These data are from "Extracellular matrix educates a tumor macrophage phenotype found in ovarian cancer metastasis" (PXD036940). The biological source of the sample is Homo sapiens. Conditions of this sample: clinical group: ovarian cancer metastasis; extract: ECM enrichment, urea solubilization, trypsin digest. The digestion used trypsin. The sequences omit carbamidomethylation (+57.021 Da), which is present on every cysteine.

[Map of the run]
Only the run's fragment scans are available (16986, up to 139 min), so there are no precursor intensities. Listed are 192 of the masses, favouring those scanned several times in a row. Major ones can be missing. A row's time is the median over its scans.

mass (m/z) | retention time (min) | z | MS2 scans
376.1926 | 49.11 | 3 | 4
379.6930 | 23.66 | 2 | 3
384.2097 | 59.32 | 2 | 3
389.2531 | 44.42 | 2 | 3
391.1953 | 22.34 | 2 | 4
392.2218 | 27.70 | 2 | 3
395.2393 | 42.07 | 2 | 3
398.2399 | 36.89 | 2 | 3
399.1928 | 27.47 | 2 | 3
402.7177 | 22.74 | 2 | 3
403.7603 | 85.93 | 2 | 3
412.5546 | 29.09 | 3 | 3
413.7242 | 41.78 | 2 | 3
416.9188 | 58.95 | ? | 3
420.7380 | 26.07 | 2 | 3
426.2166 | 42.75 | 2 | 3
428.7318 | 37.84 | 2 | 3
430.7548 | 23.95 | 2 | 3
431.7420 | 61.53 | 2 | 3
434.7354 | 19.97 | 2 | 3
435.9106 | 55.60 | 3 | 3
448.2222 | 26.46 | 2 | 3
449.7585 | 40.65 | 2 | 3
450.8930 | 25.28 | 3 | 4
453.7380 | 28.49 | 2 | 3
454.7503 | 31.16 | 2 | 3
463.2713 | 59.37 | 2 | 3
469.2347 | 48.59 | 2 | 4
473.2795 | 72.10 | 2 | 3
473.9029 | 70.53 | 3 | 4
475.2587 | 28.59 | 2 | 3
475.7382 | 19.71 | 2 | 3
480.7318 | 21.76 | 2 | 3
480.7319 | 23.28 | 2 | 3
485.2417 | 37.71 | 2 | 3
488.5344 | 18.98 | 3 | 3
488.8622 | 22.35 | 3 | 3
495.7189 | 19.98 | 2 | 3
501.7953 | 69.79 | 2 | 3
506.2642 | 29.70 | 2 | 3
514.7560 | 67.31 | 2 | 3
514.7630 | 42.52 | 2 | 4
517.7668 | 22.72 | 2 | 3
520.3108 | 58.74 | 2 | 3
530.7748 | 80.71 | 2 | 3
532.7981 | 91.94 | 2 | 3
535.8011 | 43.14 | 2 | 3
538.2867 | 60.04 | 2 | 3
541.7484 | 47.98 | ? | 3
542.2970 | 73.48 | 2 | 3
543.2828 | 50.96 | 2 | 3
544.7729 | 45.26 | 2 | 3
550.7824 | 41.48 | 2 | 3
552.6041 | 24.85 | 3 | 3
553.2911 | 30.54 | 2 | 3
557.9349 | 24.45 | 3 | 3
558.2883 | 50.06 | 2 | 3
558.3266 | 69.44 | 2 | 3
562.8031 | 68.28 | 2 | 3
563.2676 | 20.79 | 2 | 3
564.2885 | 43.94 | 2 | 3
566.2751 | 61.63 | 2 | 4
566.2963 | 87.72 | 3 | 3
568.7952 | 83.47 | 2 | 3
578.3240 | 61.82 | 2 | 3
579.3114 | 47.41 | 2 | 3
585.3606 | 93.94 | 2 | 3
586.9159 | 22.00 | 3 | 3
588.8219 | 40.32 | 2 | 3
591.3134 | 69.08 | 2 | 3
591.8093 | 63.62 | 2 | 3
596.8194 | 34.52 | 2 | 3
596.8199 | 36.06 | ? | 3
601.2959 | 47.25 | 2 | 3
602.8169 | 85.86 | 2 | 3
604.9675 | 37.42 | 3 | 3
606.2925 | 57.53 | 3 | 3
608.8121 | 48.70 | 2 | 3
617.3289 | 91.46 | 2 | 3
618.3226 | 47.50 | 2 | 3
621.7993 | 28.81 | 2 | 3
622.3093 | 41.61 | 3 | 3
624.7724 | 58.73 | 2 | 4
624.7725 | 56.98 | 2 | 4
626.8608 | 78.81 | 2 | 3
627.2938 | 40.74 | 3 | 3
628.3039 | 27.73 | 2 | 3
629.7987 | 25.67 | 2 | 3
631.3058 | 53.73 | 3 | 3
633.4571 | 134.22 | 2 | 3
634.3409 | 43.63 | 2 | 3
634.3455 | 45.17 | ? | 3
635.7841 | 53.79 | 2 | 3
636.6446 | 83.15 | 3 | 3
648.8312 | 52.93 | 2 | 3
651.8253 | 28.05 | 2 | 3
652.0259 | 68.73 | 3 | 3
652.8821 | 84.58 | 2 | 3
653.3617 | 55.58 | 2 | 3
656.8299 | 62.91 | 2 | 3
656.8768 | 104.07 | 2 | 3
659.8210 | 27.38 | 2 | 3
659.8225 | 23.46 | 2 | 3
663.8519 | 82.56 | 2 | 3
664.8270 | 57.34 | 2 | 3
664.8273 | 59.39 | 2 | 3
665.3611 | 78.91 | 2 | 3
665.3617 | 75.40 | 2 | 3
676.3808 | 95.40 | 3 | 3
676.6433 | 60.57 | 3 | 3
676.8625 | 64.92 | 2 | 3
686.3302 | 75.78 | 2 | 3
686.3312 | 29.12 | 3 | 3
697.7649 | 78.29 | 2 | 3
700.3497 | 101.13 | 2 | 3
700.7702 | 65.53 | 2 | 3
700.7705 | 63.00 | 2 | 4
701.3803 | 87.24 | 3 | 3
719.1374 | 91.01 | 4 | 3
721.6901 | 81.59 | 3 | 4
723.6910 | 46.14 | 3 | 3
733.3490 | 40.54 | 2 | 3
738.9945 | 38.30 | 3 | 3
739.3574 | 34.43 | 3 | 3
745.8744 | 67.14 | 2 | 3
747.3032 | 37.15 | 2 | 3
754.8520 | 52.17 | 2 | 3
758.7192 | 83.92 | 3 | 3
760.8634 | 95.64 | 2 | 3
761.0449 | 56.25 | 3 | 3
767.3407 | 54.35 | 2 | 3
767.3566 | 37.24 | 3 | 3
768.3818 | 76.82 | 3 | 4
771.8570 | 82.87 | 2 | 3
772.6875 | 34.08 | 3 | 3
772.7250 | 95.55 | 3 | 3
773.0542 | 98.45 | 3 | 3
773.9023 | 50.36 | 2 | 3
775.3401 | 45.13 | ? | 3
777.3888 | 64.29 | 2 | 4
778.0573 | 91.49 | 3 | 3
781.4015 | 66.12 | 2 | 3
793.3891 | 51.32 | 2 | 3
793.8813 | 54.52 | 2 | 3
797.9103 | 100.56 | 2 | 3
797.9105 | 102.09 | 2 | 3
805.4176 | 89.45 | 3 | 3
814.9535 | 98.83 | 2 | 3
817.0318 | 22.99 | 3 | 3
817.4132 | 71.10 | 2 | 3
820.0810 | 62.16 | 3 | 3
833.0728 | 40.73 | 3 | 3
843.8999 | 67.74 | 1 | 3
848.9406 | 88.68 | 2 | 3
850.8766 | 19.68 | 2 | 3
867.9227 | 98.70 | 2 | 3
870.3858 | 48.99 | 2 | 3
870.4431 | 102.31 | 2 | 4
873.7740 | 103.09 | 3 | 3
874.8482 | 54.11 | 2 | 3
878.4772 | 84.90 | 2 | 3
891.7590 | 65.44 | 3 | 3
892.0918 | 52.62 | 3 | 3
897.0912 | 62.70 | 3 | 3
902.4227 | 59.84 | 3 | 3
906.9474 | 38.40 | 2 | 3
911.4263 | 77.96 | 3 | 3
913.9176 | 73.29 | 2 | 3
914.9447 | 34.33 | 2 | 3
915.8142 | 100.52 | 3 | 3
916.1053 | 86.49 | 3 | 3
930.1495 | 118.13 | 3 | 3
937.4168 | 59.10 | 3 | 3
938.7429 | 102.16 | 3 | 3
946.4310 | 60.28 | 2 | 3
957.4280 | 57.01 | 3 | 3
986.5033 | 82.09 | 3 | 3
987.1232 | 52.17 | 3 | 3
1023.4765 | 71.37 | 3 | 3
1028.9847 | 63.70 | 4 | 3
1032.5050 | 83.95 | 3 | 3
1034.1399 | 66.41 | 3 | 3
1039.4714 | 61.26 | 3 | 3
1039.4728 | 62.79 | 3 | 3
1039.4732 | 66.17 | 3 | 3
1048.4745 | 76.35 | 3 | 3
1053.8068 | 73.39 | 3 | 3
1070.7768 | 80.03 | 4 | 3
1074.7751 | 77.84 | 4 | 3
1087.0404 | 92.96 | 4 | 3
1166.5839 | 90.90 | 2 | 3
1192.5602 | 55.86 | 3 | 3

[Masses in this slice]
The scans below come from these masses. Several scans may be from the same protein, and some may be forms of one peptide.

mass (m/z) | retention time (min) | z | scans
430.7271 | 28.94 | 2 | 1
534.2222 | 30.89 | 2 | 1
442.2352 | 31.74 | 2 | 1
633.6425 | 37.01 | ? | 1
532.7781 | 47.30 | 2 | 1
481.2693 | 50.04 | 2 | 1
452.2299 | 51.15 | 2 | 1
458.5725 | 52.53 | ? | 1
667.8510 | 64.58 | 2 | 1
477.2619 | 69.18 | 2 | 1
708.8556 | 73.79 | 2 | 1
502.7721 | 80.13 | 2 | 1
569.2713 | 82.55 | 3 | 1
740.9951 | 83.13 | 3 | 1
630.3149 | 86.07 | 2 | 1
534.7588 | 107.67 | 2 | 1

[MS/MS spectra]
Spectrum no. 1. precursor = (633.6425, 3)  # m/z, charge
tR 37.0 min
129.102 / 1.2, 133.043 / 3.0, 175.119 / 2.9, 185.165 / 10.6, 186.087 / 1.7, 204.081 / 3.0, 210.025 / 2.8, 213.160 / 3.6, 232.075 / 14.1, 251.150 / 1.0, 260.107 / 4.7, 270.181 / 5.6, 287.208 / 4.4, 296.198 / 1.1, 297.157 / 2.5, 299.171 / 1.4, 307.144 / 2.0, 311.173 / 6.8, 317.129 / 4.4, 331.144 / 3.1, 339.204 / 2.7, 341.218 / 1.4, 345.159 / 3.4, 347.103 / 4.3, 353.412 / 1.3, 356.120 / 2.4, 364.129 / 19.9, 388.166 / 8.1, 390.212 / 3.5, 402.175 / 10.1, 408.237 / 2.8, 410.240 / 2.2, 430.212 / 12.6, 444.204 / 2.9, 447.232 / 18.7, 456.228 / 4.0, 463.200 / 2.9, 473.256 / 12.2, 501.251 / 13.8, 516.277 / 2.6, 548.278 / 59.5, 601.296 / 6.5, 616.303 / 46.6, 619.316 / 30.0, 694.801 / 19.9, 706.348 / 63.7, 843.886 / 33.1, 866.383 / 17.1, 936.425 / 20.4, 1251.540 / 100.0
Fragment ions: y1 at 175.119, y3 at 390.212, y4 at 447.232, y5 at 548.278, y6 at 619.316, y7 at 706.348, y8 at 866.383, y13 at 1251.540, y14²⁺ at 694.801, y17²⁺ at 843.886, b2 at 213.160, b3 at 270.181, a2 at 185.165, int. GQ at 186.087, int. LH at 251.150, int. LGQ at 299.171, immonium C(cam) at 133.043
Top candidate: VLGQLHGGPSSCSATGTNR
Reliability: 99%
Protein: Protease 1 (P15636, Achromobacter lyticus), a common contaminant

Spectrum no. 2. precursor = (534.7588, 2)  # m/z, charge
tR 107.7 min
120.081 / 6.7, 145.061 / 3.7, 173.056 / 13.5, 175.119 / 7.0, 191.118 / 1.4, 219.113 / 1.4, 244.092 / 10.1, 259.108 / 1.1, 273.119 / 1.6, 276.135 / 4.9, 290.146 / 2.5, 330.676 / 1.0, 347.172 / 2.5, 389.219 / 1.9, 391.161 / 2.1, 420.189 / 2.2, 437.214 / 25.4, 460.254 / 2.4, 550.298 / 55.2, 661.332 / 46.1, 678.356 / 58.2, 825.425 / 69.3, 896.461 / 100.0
Fragment ions: y1 at 175.119, y2 at 290.146, y3 at 437.214, y4 at 550.298, y5 at 678.356, y6 at 825.425, y7 at 896.461, b1 at 173.056, b2 at 244.092, b3 at 391.161, y2-NH3 at 273.119, y3-NH3 at 420.189, y5-NH3 at 661.332, y5-H2O²⁺ at 330.676, a1 at 145.061, int. AF-CO at 191.118, int. AF at 219.113, int. FQ at 276.135, int. AFQ at 347.172, int. FQL at 389.219, int. AFQL at 460.254, immonium F at 120.081
Top candidate: [Carbamyl]-EAFQLFDR
Reliability: 90%
Protein: Myosin light polypeptide 6 (MYL6, P60660)

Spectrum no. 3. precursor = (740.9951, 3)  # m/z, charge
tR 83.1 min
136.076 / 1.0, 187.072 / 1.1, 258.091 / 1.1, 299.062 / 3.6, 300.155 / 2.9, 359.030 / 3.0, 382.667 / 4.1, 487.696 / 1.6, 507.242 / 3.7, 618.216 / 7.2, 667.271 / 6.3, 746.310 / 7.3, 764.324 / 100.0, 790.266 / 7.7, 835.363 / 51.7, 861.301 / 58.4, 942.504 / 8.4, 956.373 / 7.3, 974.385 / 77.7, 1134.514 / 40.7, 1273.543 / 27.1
Fragment ions: y5 at 507.242, y6 at 667.271, y7 at 764.324, y7²⁺ at 382.667, y8 at 835.363, y11 at 1134.514, b7 at 790.266, b8 at 861.301, b9 at 974.385, b9²⁺ at 487.696, b12 at 1273.543, y7-H2O at 746.310, b9-H2O at 956.373, int. GE at 187.072, int. PC at 258.091, int. LGE at 300.155, int. PCGSTD at 618.216, immonium Y at 136.076
Top candidate: GDHN[Deamidated]DSYALLGELAPCGSTDK
Reliability: 80%
Protein: Mucin-2 (MUC2, Q02817), if the peptide is right

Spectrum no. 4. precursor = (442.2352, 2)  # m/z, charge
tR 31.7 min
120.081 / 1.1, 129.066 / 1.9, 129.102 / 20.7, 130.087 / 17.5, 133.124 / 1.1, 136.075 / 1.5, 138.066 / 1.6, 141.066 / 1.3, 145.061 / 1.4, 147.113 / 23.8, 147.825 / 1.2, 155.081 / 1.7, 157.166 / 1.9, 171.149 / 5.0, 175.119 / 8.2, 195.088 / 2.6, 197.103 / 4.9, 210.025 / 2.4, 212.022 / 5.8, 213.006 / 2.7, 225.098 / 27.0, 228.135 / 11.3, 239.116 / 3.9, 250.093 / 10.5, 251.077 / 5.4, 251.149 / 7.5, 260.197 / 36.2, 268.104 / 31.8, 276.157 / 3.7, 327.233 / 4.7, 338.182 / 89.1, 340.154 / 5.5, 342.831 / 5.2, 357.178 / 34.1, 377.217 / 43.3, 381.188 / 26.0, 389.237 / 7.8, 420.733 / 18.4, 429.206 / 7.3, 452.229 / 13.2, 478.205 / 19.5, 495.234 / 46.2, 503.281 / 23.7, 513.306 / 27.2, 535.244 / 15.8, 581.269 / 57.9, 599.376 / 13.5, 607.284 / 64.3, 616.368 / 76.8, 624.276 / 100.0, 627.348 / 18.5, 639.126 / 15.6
Fragment ions: y1 at 147.113, y2 at 260.197, y3 at 389.237, y4 at 503.281, y5 at 616.368, y6²⁺ at 377.217, b2 at 268.104, b3 at 381.188, b4 at 495.234, b5 at 624.276, y1-H2O at 129.102, y1-NH3 at 130.087, b2-H2O at 250.093, b4-NH3 at 478.205, b4-H2O²⁺ at 239.116, int. LN at 228.135, int. HL at 251.149, int. LNE at 357.178
Top candidate: [Carbamyl]-SHLNEIK
Reliability: 90%
Protein: Mast cell carboxypeptidase A (CPA3, P15088)

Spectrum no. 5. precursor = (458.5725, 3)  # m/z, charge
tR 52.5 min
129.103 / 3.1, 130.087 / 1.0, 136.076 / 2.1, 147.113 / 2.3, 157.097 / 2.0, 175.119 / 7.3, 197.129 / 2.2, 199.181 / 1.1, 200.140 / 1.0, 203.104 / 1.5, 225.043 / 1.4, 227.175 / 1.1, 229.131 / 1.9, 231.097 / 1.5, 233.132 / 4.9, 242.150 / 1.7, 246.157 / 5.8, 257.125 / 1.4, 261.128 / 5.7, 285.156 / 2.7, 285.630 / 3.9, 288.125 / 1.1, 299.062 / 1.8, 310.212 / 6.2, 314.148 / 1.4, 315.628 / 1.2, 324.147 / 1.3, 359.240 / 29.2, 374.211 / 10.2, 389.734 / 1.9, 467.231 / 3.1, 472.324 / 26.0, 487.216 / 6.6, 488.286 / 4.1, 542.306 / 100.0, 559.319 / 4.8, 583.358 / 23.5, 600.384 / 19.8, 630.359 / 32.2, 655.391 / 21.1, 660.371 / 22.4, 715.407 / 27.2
Fragment ions: y1 at 175.119, y2 at 246.157, y3 at 359.240, y4 at 472.324, y5 at 600.384, y6 at 715.407, b2 at 231.097, b4 at 487.216, y2-NH3 at 229.131, y5-NH3 at 583.358, a2 at 203.104
Top candidate: TEQQTADQLLAR
Reliability: 99%
Protein: Laminin subunit gamma-1 (LAMC1, P11047)

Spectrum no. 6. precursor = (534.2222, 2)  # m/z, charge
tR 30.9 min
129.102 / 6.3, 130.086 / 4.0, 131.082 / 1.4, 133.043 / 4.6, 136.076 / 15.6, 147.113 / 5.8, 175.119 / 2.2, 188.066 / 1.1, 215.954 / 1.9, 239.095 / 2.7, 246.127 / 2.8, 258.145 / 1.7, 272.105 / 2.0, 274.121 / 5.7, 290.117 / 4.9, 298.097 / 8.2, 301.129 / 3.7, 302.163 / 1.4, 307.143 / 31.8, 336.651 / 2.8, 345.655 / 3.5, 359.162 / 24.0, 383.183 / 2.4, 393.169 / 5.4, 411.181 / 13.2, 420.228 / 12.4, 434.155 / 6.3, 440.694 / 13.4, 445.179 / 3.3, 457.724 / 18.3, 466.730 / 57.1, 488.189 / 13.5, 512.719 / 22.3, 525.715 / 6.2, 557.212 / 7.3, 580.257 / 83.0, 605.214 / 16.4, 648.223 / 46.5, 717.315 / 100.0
Fragment ions: y1 at 147.113, y2 at 307.143, y3 at 420.228, y4 at 580.257, y5 at 717.315, y5²⁺ at 359.162, y6²⁺ at 440.694, b2 at 188.066, b4 at 488.189, b5 at 648.223, y1-H2O at 129.102, y1-NH3 at 130.086, y2-NH3 at 290.117, precursor-NH3²⁺ at 525.715, int. CI-CO at 246.127, int. CI at 274.121, int. HC at 298.097, int. YH at 301.129, int. HCI at 411.181, int. CIC at 434.155, immonium C(cam) at 133.043, immonium Y at 136.076
Top candidate: [Carbamyl]-GSYHCICK
Reliability: 90%
Protein: Fibrillin-1 (FBN1, P35555)

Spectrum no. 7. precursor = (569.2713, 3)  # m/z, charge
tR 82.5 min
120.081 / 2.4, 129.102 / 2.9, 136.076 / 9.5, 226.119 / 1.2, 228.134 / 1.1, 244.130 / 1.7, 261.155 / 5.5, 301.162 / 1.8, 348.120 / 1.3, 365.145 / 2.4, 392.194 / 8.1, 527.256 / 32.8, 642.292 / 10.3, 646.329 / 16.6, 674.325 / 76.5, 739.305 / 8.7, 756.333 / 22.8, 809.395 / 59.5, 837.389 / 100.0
Fragment ions: y2 at 261.155, y3 at 392.194, y5 at 642.292, y6 at 756.333, b2 at 301.162, b4 at 527.256, b5 at 674.325, b6 at 837.389, y1-H2O at 129.102, y2-NH3 at 244.130, y6-NH3 at 739.305, a5 at 646.329, a6 at 809.395, int. LN at 228.134, int. NSY at 365.145, immonium F at 120.081, immonium Y at 136.076
Top candidate: [Carbamyl]-TRPEFYLNSYMNK
Reliability: 85%
Protein: Collagen alpha-3(VI) chain (COL6A3, P12111)

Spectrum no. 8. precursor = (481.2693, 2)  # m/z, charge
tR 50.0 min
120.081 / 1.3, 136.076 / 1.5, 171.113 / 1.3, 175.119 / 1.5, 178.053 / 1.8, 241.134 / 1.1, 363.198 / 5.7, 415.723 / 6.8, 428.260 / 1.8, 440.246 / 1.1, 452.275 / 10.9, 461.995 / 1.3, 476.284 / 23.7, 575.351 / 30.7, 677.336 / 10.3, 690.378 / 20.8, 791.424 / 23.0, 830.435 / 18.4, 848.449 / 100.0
Fragment ions: y1 at 175.119, y3 at 363.198, y4 at 476.284, y5 at 575.351, y6 at 690.378, y7 at 791.424, y8 at 848.449, b2 at 171.113, y8-H2O at 830.435, y8-H2O²⁺ at 415.723
Top candidate: IGTDVLSTR
Reliability: 99%
Protein: Mast cell carboxypeptidase A (CPA3, P15088)

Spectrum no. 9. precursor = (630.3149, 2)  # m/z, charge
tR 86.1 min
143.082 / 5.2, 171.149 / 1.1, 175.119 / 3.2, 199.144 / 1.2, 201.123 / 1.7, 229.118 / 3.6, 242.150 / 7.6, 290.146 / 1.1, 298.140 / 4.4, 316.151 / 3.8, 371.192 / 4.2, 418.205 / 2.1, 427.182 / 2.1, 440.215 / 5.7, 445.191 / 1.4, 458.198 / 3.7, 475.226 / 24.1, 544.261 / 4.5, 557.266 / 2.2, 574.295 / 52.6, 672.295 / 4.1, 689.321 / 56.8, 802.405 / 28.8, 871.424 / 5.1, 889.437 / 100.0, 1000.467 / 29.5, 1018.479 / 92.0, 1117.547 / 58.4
Fragment ions: y1 at 175.119, y2 at 290.146, y3 at 418.205, y4 at 475.226, y5 at 574.295, y6 at 689.321, y7 at 802.405, y8 at 889.437, y9 at 1018.479, y10 at 1117.547, b1 at 143.082, b2 at 242.150, b3 at 371.192, y4-NH3 at 458.198, y5-NH3 at 557.266, y6-NH3 at 672.295, y8-H2O at 871.424, y9-H2O at 1000.467, b4-H2O at 440.215, int. SL at 201.123, int. VE at 229.118, int. VES-H2O at 298.140, int. VES at 316.151, int. ESLD at 445.191
Top candidate: [Carbamyl]-VVESLDVGQDR
Reliability: 90%
Protein: Collagen alpha-3(VI) chain (COL6A3, P12111)

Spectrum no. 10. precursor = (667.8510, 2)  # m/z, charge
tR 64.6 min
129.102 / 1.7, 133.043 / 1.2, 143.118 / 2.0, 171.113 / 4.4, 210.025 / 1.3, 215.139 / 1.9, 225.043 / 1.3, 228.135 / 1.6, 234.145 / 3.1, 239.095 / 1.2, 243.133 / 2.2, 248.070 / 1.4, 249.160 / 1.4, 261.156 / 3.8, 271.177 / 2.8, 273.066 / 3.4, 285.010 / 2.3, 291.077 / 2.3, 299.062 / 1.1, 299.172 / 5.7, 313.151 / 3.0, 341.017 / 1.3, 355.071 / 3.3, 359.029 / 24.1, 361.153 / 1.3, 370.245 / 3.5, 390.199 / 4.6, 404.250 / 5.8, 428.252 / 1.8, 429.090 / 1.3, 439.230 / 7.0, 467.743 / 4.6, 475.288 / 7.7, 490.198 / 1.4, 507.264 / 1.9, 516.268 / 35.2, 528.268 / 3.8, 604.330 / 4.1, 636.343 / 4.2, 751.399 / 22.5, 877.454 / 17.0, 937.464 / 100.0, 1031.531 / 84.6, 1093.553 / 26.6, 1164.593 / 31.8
Fragment ions: y2 at 234.145, y4 at 404.250, y5 at 475.288, y6 at 604.330, y7 at 751.399, y9 at 937.464, y11 at 1093.553, y12 at 1164.593, b2 at 171.113, b4 at 299.172, y1-H2O at 129.102, a2 at 143.118, a4 at 271.177, int. AGV at 228.135
Top candidate: VAAGVGEFEAGISK
Reliability: 99%
Protein: Elongation factor 1-alpha 1 (EEF1A1, P68104) (or a close relative)

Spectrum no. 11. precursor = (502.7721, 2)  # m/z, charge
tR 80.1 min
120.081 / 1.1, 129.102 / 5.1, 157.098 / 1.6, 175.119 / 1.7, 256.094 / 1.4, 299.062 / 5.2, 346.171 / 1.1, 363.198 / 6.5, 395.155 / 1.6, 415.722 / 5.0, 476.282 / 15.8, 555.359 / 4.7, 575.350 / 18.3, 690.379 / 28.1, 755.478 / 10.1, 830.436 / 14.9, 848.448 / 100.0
Relative to scan 8, this peptide measures about 43.01 Da heavier. Recurring here: that scan's y1, y3, y4, y5, y6 and y8.
Fragment ions: y1 at 175.119, y3 at 363.198, y4 at 476.282, y5 at 575.350, y6 at 690.379, y8 at 848.448, b1 at 157.098, y3-NH3 at 346.171, y8-H2O²⁺ at 415.722, a1 at 129.102
Top candidate: [Carbamyl]-IGTDVLSTR
Reliability: 90%
Protein: Mast cell carboxypeptidase A (CPA3, P15088)

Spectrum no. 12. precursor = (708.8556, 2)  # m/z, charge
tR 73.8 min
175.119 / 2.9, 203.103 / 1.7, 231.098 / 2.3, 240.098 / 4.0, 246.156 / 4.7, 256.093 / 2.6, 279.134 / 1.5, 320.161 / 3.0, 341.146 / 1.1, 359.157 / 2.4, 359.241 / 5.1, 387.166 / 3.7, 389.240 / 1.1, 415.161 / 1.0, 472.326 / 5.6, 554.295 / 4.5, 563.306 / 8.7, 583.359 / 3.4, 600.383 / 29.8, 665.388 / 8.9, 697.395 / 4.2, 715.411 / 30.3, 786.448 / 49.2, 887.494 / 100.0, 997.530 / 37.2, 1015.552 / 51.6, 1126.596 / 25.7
Compared with scan 5, the neutral mass is about 43.00 Da heavier. The peaks in common include scan 5's y1, y2, y3, y4, y5 and y6.
Fragment ions: y1 at 175.119, y2 at 246.156, y3 at 359.241, y4 at 472.326, y5 at 600.383, y6 at 715.411, y7 at 786.448, y8 at 887.494, y9 at 1015.552, y5-NH3 at 583.359, y6-H2O at 697.395, y10-NH3 at 1126.596, y10-H2O²⁺ at 563.306, b2-H2O at 256.093
Top candidate: [Carbamyl]-TEQQTADQLLAR
Reliability: 90%
Protein: Laminin subunit gamma-1 (LAMC1, P11047)

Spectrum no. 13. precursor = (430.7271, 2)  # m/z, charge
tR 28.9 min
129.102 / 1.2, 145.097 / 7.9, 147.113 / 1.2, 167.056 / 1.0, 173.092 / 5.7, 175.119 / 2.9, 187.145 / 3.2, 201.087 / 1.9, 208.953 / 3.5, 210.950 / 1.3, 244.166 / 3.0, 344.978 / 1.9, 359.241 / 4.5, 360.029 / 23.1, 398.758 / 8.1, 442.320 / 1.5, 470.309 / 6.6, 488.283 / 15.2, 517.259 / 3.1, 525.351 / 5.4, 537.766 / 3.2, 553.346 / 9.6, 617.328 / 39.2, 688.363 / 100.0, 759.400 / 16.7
Fragment ions: y1 at 175.119, y3 at 359.241, y4 at 488.283, y5 at 617.328, y6 at 688.363, y7 at 759.400, b2 at 173.092, a2 at 145.097, int. AE at 201.087
Top candidate: TAAEEALR
Reliability: 99%
Protein: Laminin subunit gamma-1 (LAMC1, P11047)

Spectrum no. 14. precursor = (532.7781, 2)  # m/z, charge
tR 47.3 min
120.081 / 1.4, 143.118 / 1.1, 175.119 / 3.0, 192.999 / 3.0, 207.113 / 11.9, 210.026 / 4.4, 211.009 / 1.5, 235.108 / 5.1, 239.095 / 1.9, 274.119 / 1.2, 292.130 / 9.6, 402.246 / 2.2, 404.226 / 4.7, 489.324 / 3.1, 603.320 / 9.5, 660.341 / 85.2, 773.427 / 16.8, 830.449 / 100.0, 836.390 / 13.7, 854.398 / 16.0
Fragment ions: y1 at 175.119, y4 at 404.226, y6 at 603.320, y7 at 660.341, y8 at 773.427, y9 at 830.449, b2 at 235.108, b3 at 292.130, b3-H2O at 274.119, a2 at 207.113, immonium F at 120.081
Top candidate: SFGLGAQAASR
Reliability: 99%
Protein: Collagen alpha-3(VI) chain (COL6A3, P12111)

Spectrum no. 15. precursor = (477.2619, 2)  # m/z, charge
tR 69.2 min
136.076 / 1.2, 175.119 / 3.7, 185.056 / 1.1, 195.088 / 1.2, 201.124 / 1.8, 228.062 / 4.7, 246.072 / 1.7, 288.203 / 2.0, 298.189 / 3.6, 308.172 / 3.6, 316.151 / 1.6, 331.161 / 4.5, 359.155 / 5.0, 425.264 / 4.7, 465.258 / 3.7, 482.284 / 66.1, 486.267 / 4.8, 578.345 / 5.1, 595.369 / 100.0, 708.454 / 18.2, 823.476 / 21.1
Fragment ions: y1 at 175.119, y2 at 288.203, y3 at 425.264, y4 at 482.284, y5 at 595.369, y5²⁺ at 298.189, y6 at 708.454, y7 at 823.476, b2 at 246.072, b3 at 359.155, y4-NH3 at 465.258, y5-NH3 at 578.345, b2-H2O at 228.062, a3 at 331.161, int. GH at 195.088, int. LGH at 308.172
Top candidate: [Carbamyl]-SDILGHLR
Reliability: 90%
Protein: Collagen alpha-3(VI) chain (COL6A3, P12111)

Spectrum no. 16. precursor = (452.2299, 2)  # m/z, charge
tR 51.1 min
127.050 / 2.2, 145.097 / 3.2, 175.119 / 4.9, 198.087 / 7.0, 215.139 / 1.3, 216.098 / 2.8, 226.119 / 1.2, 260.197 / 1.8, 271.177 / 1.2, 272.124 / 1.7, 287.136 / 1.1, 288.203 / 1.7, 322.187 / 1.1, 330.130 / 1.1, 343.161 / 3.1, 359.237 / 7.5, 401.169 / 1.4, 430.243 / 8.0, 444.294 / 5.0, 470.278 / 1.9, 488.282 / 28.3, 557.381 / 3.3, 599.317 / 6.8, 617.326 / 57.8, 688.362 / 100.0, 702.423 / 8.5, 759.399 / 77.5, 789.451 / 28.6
Compared with scan 13, this peptide measures about 43.01 Da heavier. Recurring here: scan 13's y1, y3, y4, y5, y6 and y7. Shifted by that mass: that scan's b2 to 216.098.
Fragment ions: y1 at 175.119, y2 at 288.203, y3 at 359.237, y4 at 488.282, y5 at 617.326, y6 at 688.362, y7 at 759.399, b2 at 216.098, b3 at 287.136, y2-NH3 at 271.177, y5-H2O at 599.317, b2-H2O at 198.087, int. AAE at 272.124, int. AEE at 330.130, int. AAEE at 401.169
Top candidate: [Carbamyl]-TAAEEALR
Reliability: 90%
Protein: Laminin subunit gamma-1 (LAMC1, P11047)

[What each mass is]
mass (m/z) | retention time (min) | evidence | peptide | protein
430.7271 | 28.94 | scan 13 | TAAEEALR | LAMC1
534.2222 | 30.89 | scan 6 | [Carbamyl]-GSYHCICK | FBN1
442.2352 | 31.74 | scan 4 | [Carbamyl]-SHLNEIK | CPA3
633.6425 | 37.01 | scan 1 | VLGQLHGGPSSCSATGTNR | Protease 1 (P15636) of Achromobacter lyticus, a contaminant
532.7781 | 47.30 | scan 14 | SFGLGAQAASR | COL6A3
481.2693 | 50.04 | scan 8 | IGTDVLSTR | CPA3
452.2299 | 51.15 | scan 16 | [Carbamyl]-TAAEEALR | LAMC1
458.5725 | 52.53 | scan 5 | TEQQTADQLLAR | LAMC1
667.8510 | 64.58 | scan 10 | VAAGVGEFEAGISK | EEF1A1 (or a close relative)
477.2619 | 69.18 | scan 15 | [Carbamyl]-SDILGHLR | COL6A3
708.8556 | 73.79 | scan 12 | [Carbamyl]-TEQQTADQLLAR | LAMC1
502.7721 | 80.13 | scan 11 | [Carbamyl]-IGTDVLSTR | CPA3
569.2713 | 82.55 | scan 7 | [Carbamyl]-TRPEFYLNSYMNK | COL6A3
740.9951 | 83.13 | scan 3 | GDHN[Deamidated]DSYALLGELAPCGSTDK (uncertain) | MUC2, if the peptide is right
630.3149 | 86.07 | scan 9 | [Carbamyl]-VVESLDVGQDR | COL6A3
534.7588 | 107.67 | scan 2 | [Carbamyl]-EAFQLFDR | MYL6

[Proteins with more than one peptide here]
- Scans 4, 8 and 11: 2 peptides of Mast cell carboxypeptidase A (CPA3, P15088). These scans cover residues 292-298 and 333-341 of its 417 residues.
- Scans 5, 12, 13 and 16: 2 peptides of Laminin subunit gamma-1 (LAMC1, P11047). These scans cover residues 1330-1341 and 1382-1389 of its 1609 residues.
- Scans 7, 9, 14 and 15: 4 peptides of Collagen alpha-3(VI) chain (COL6A3, P12111). These scans cover residues 376-386, 700-707, 1054-1064 and 1076-1088 of its 3177 residues.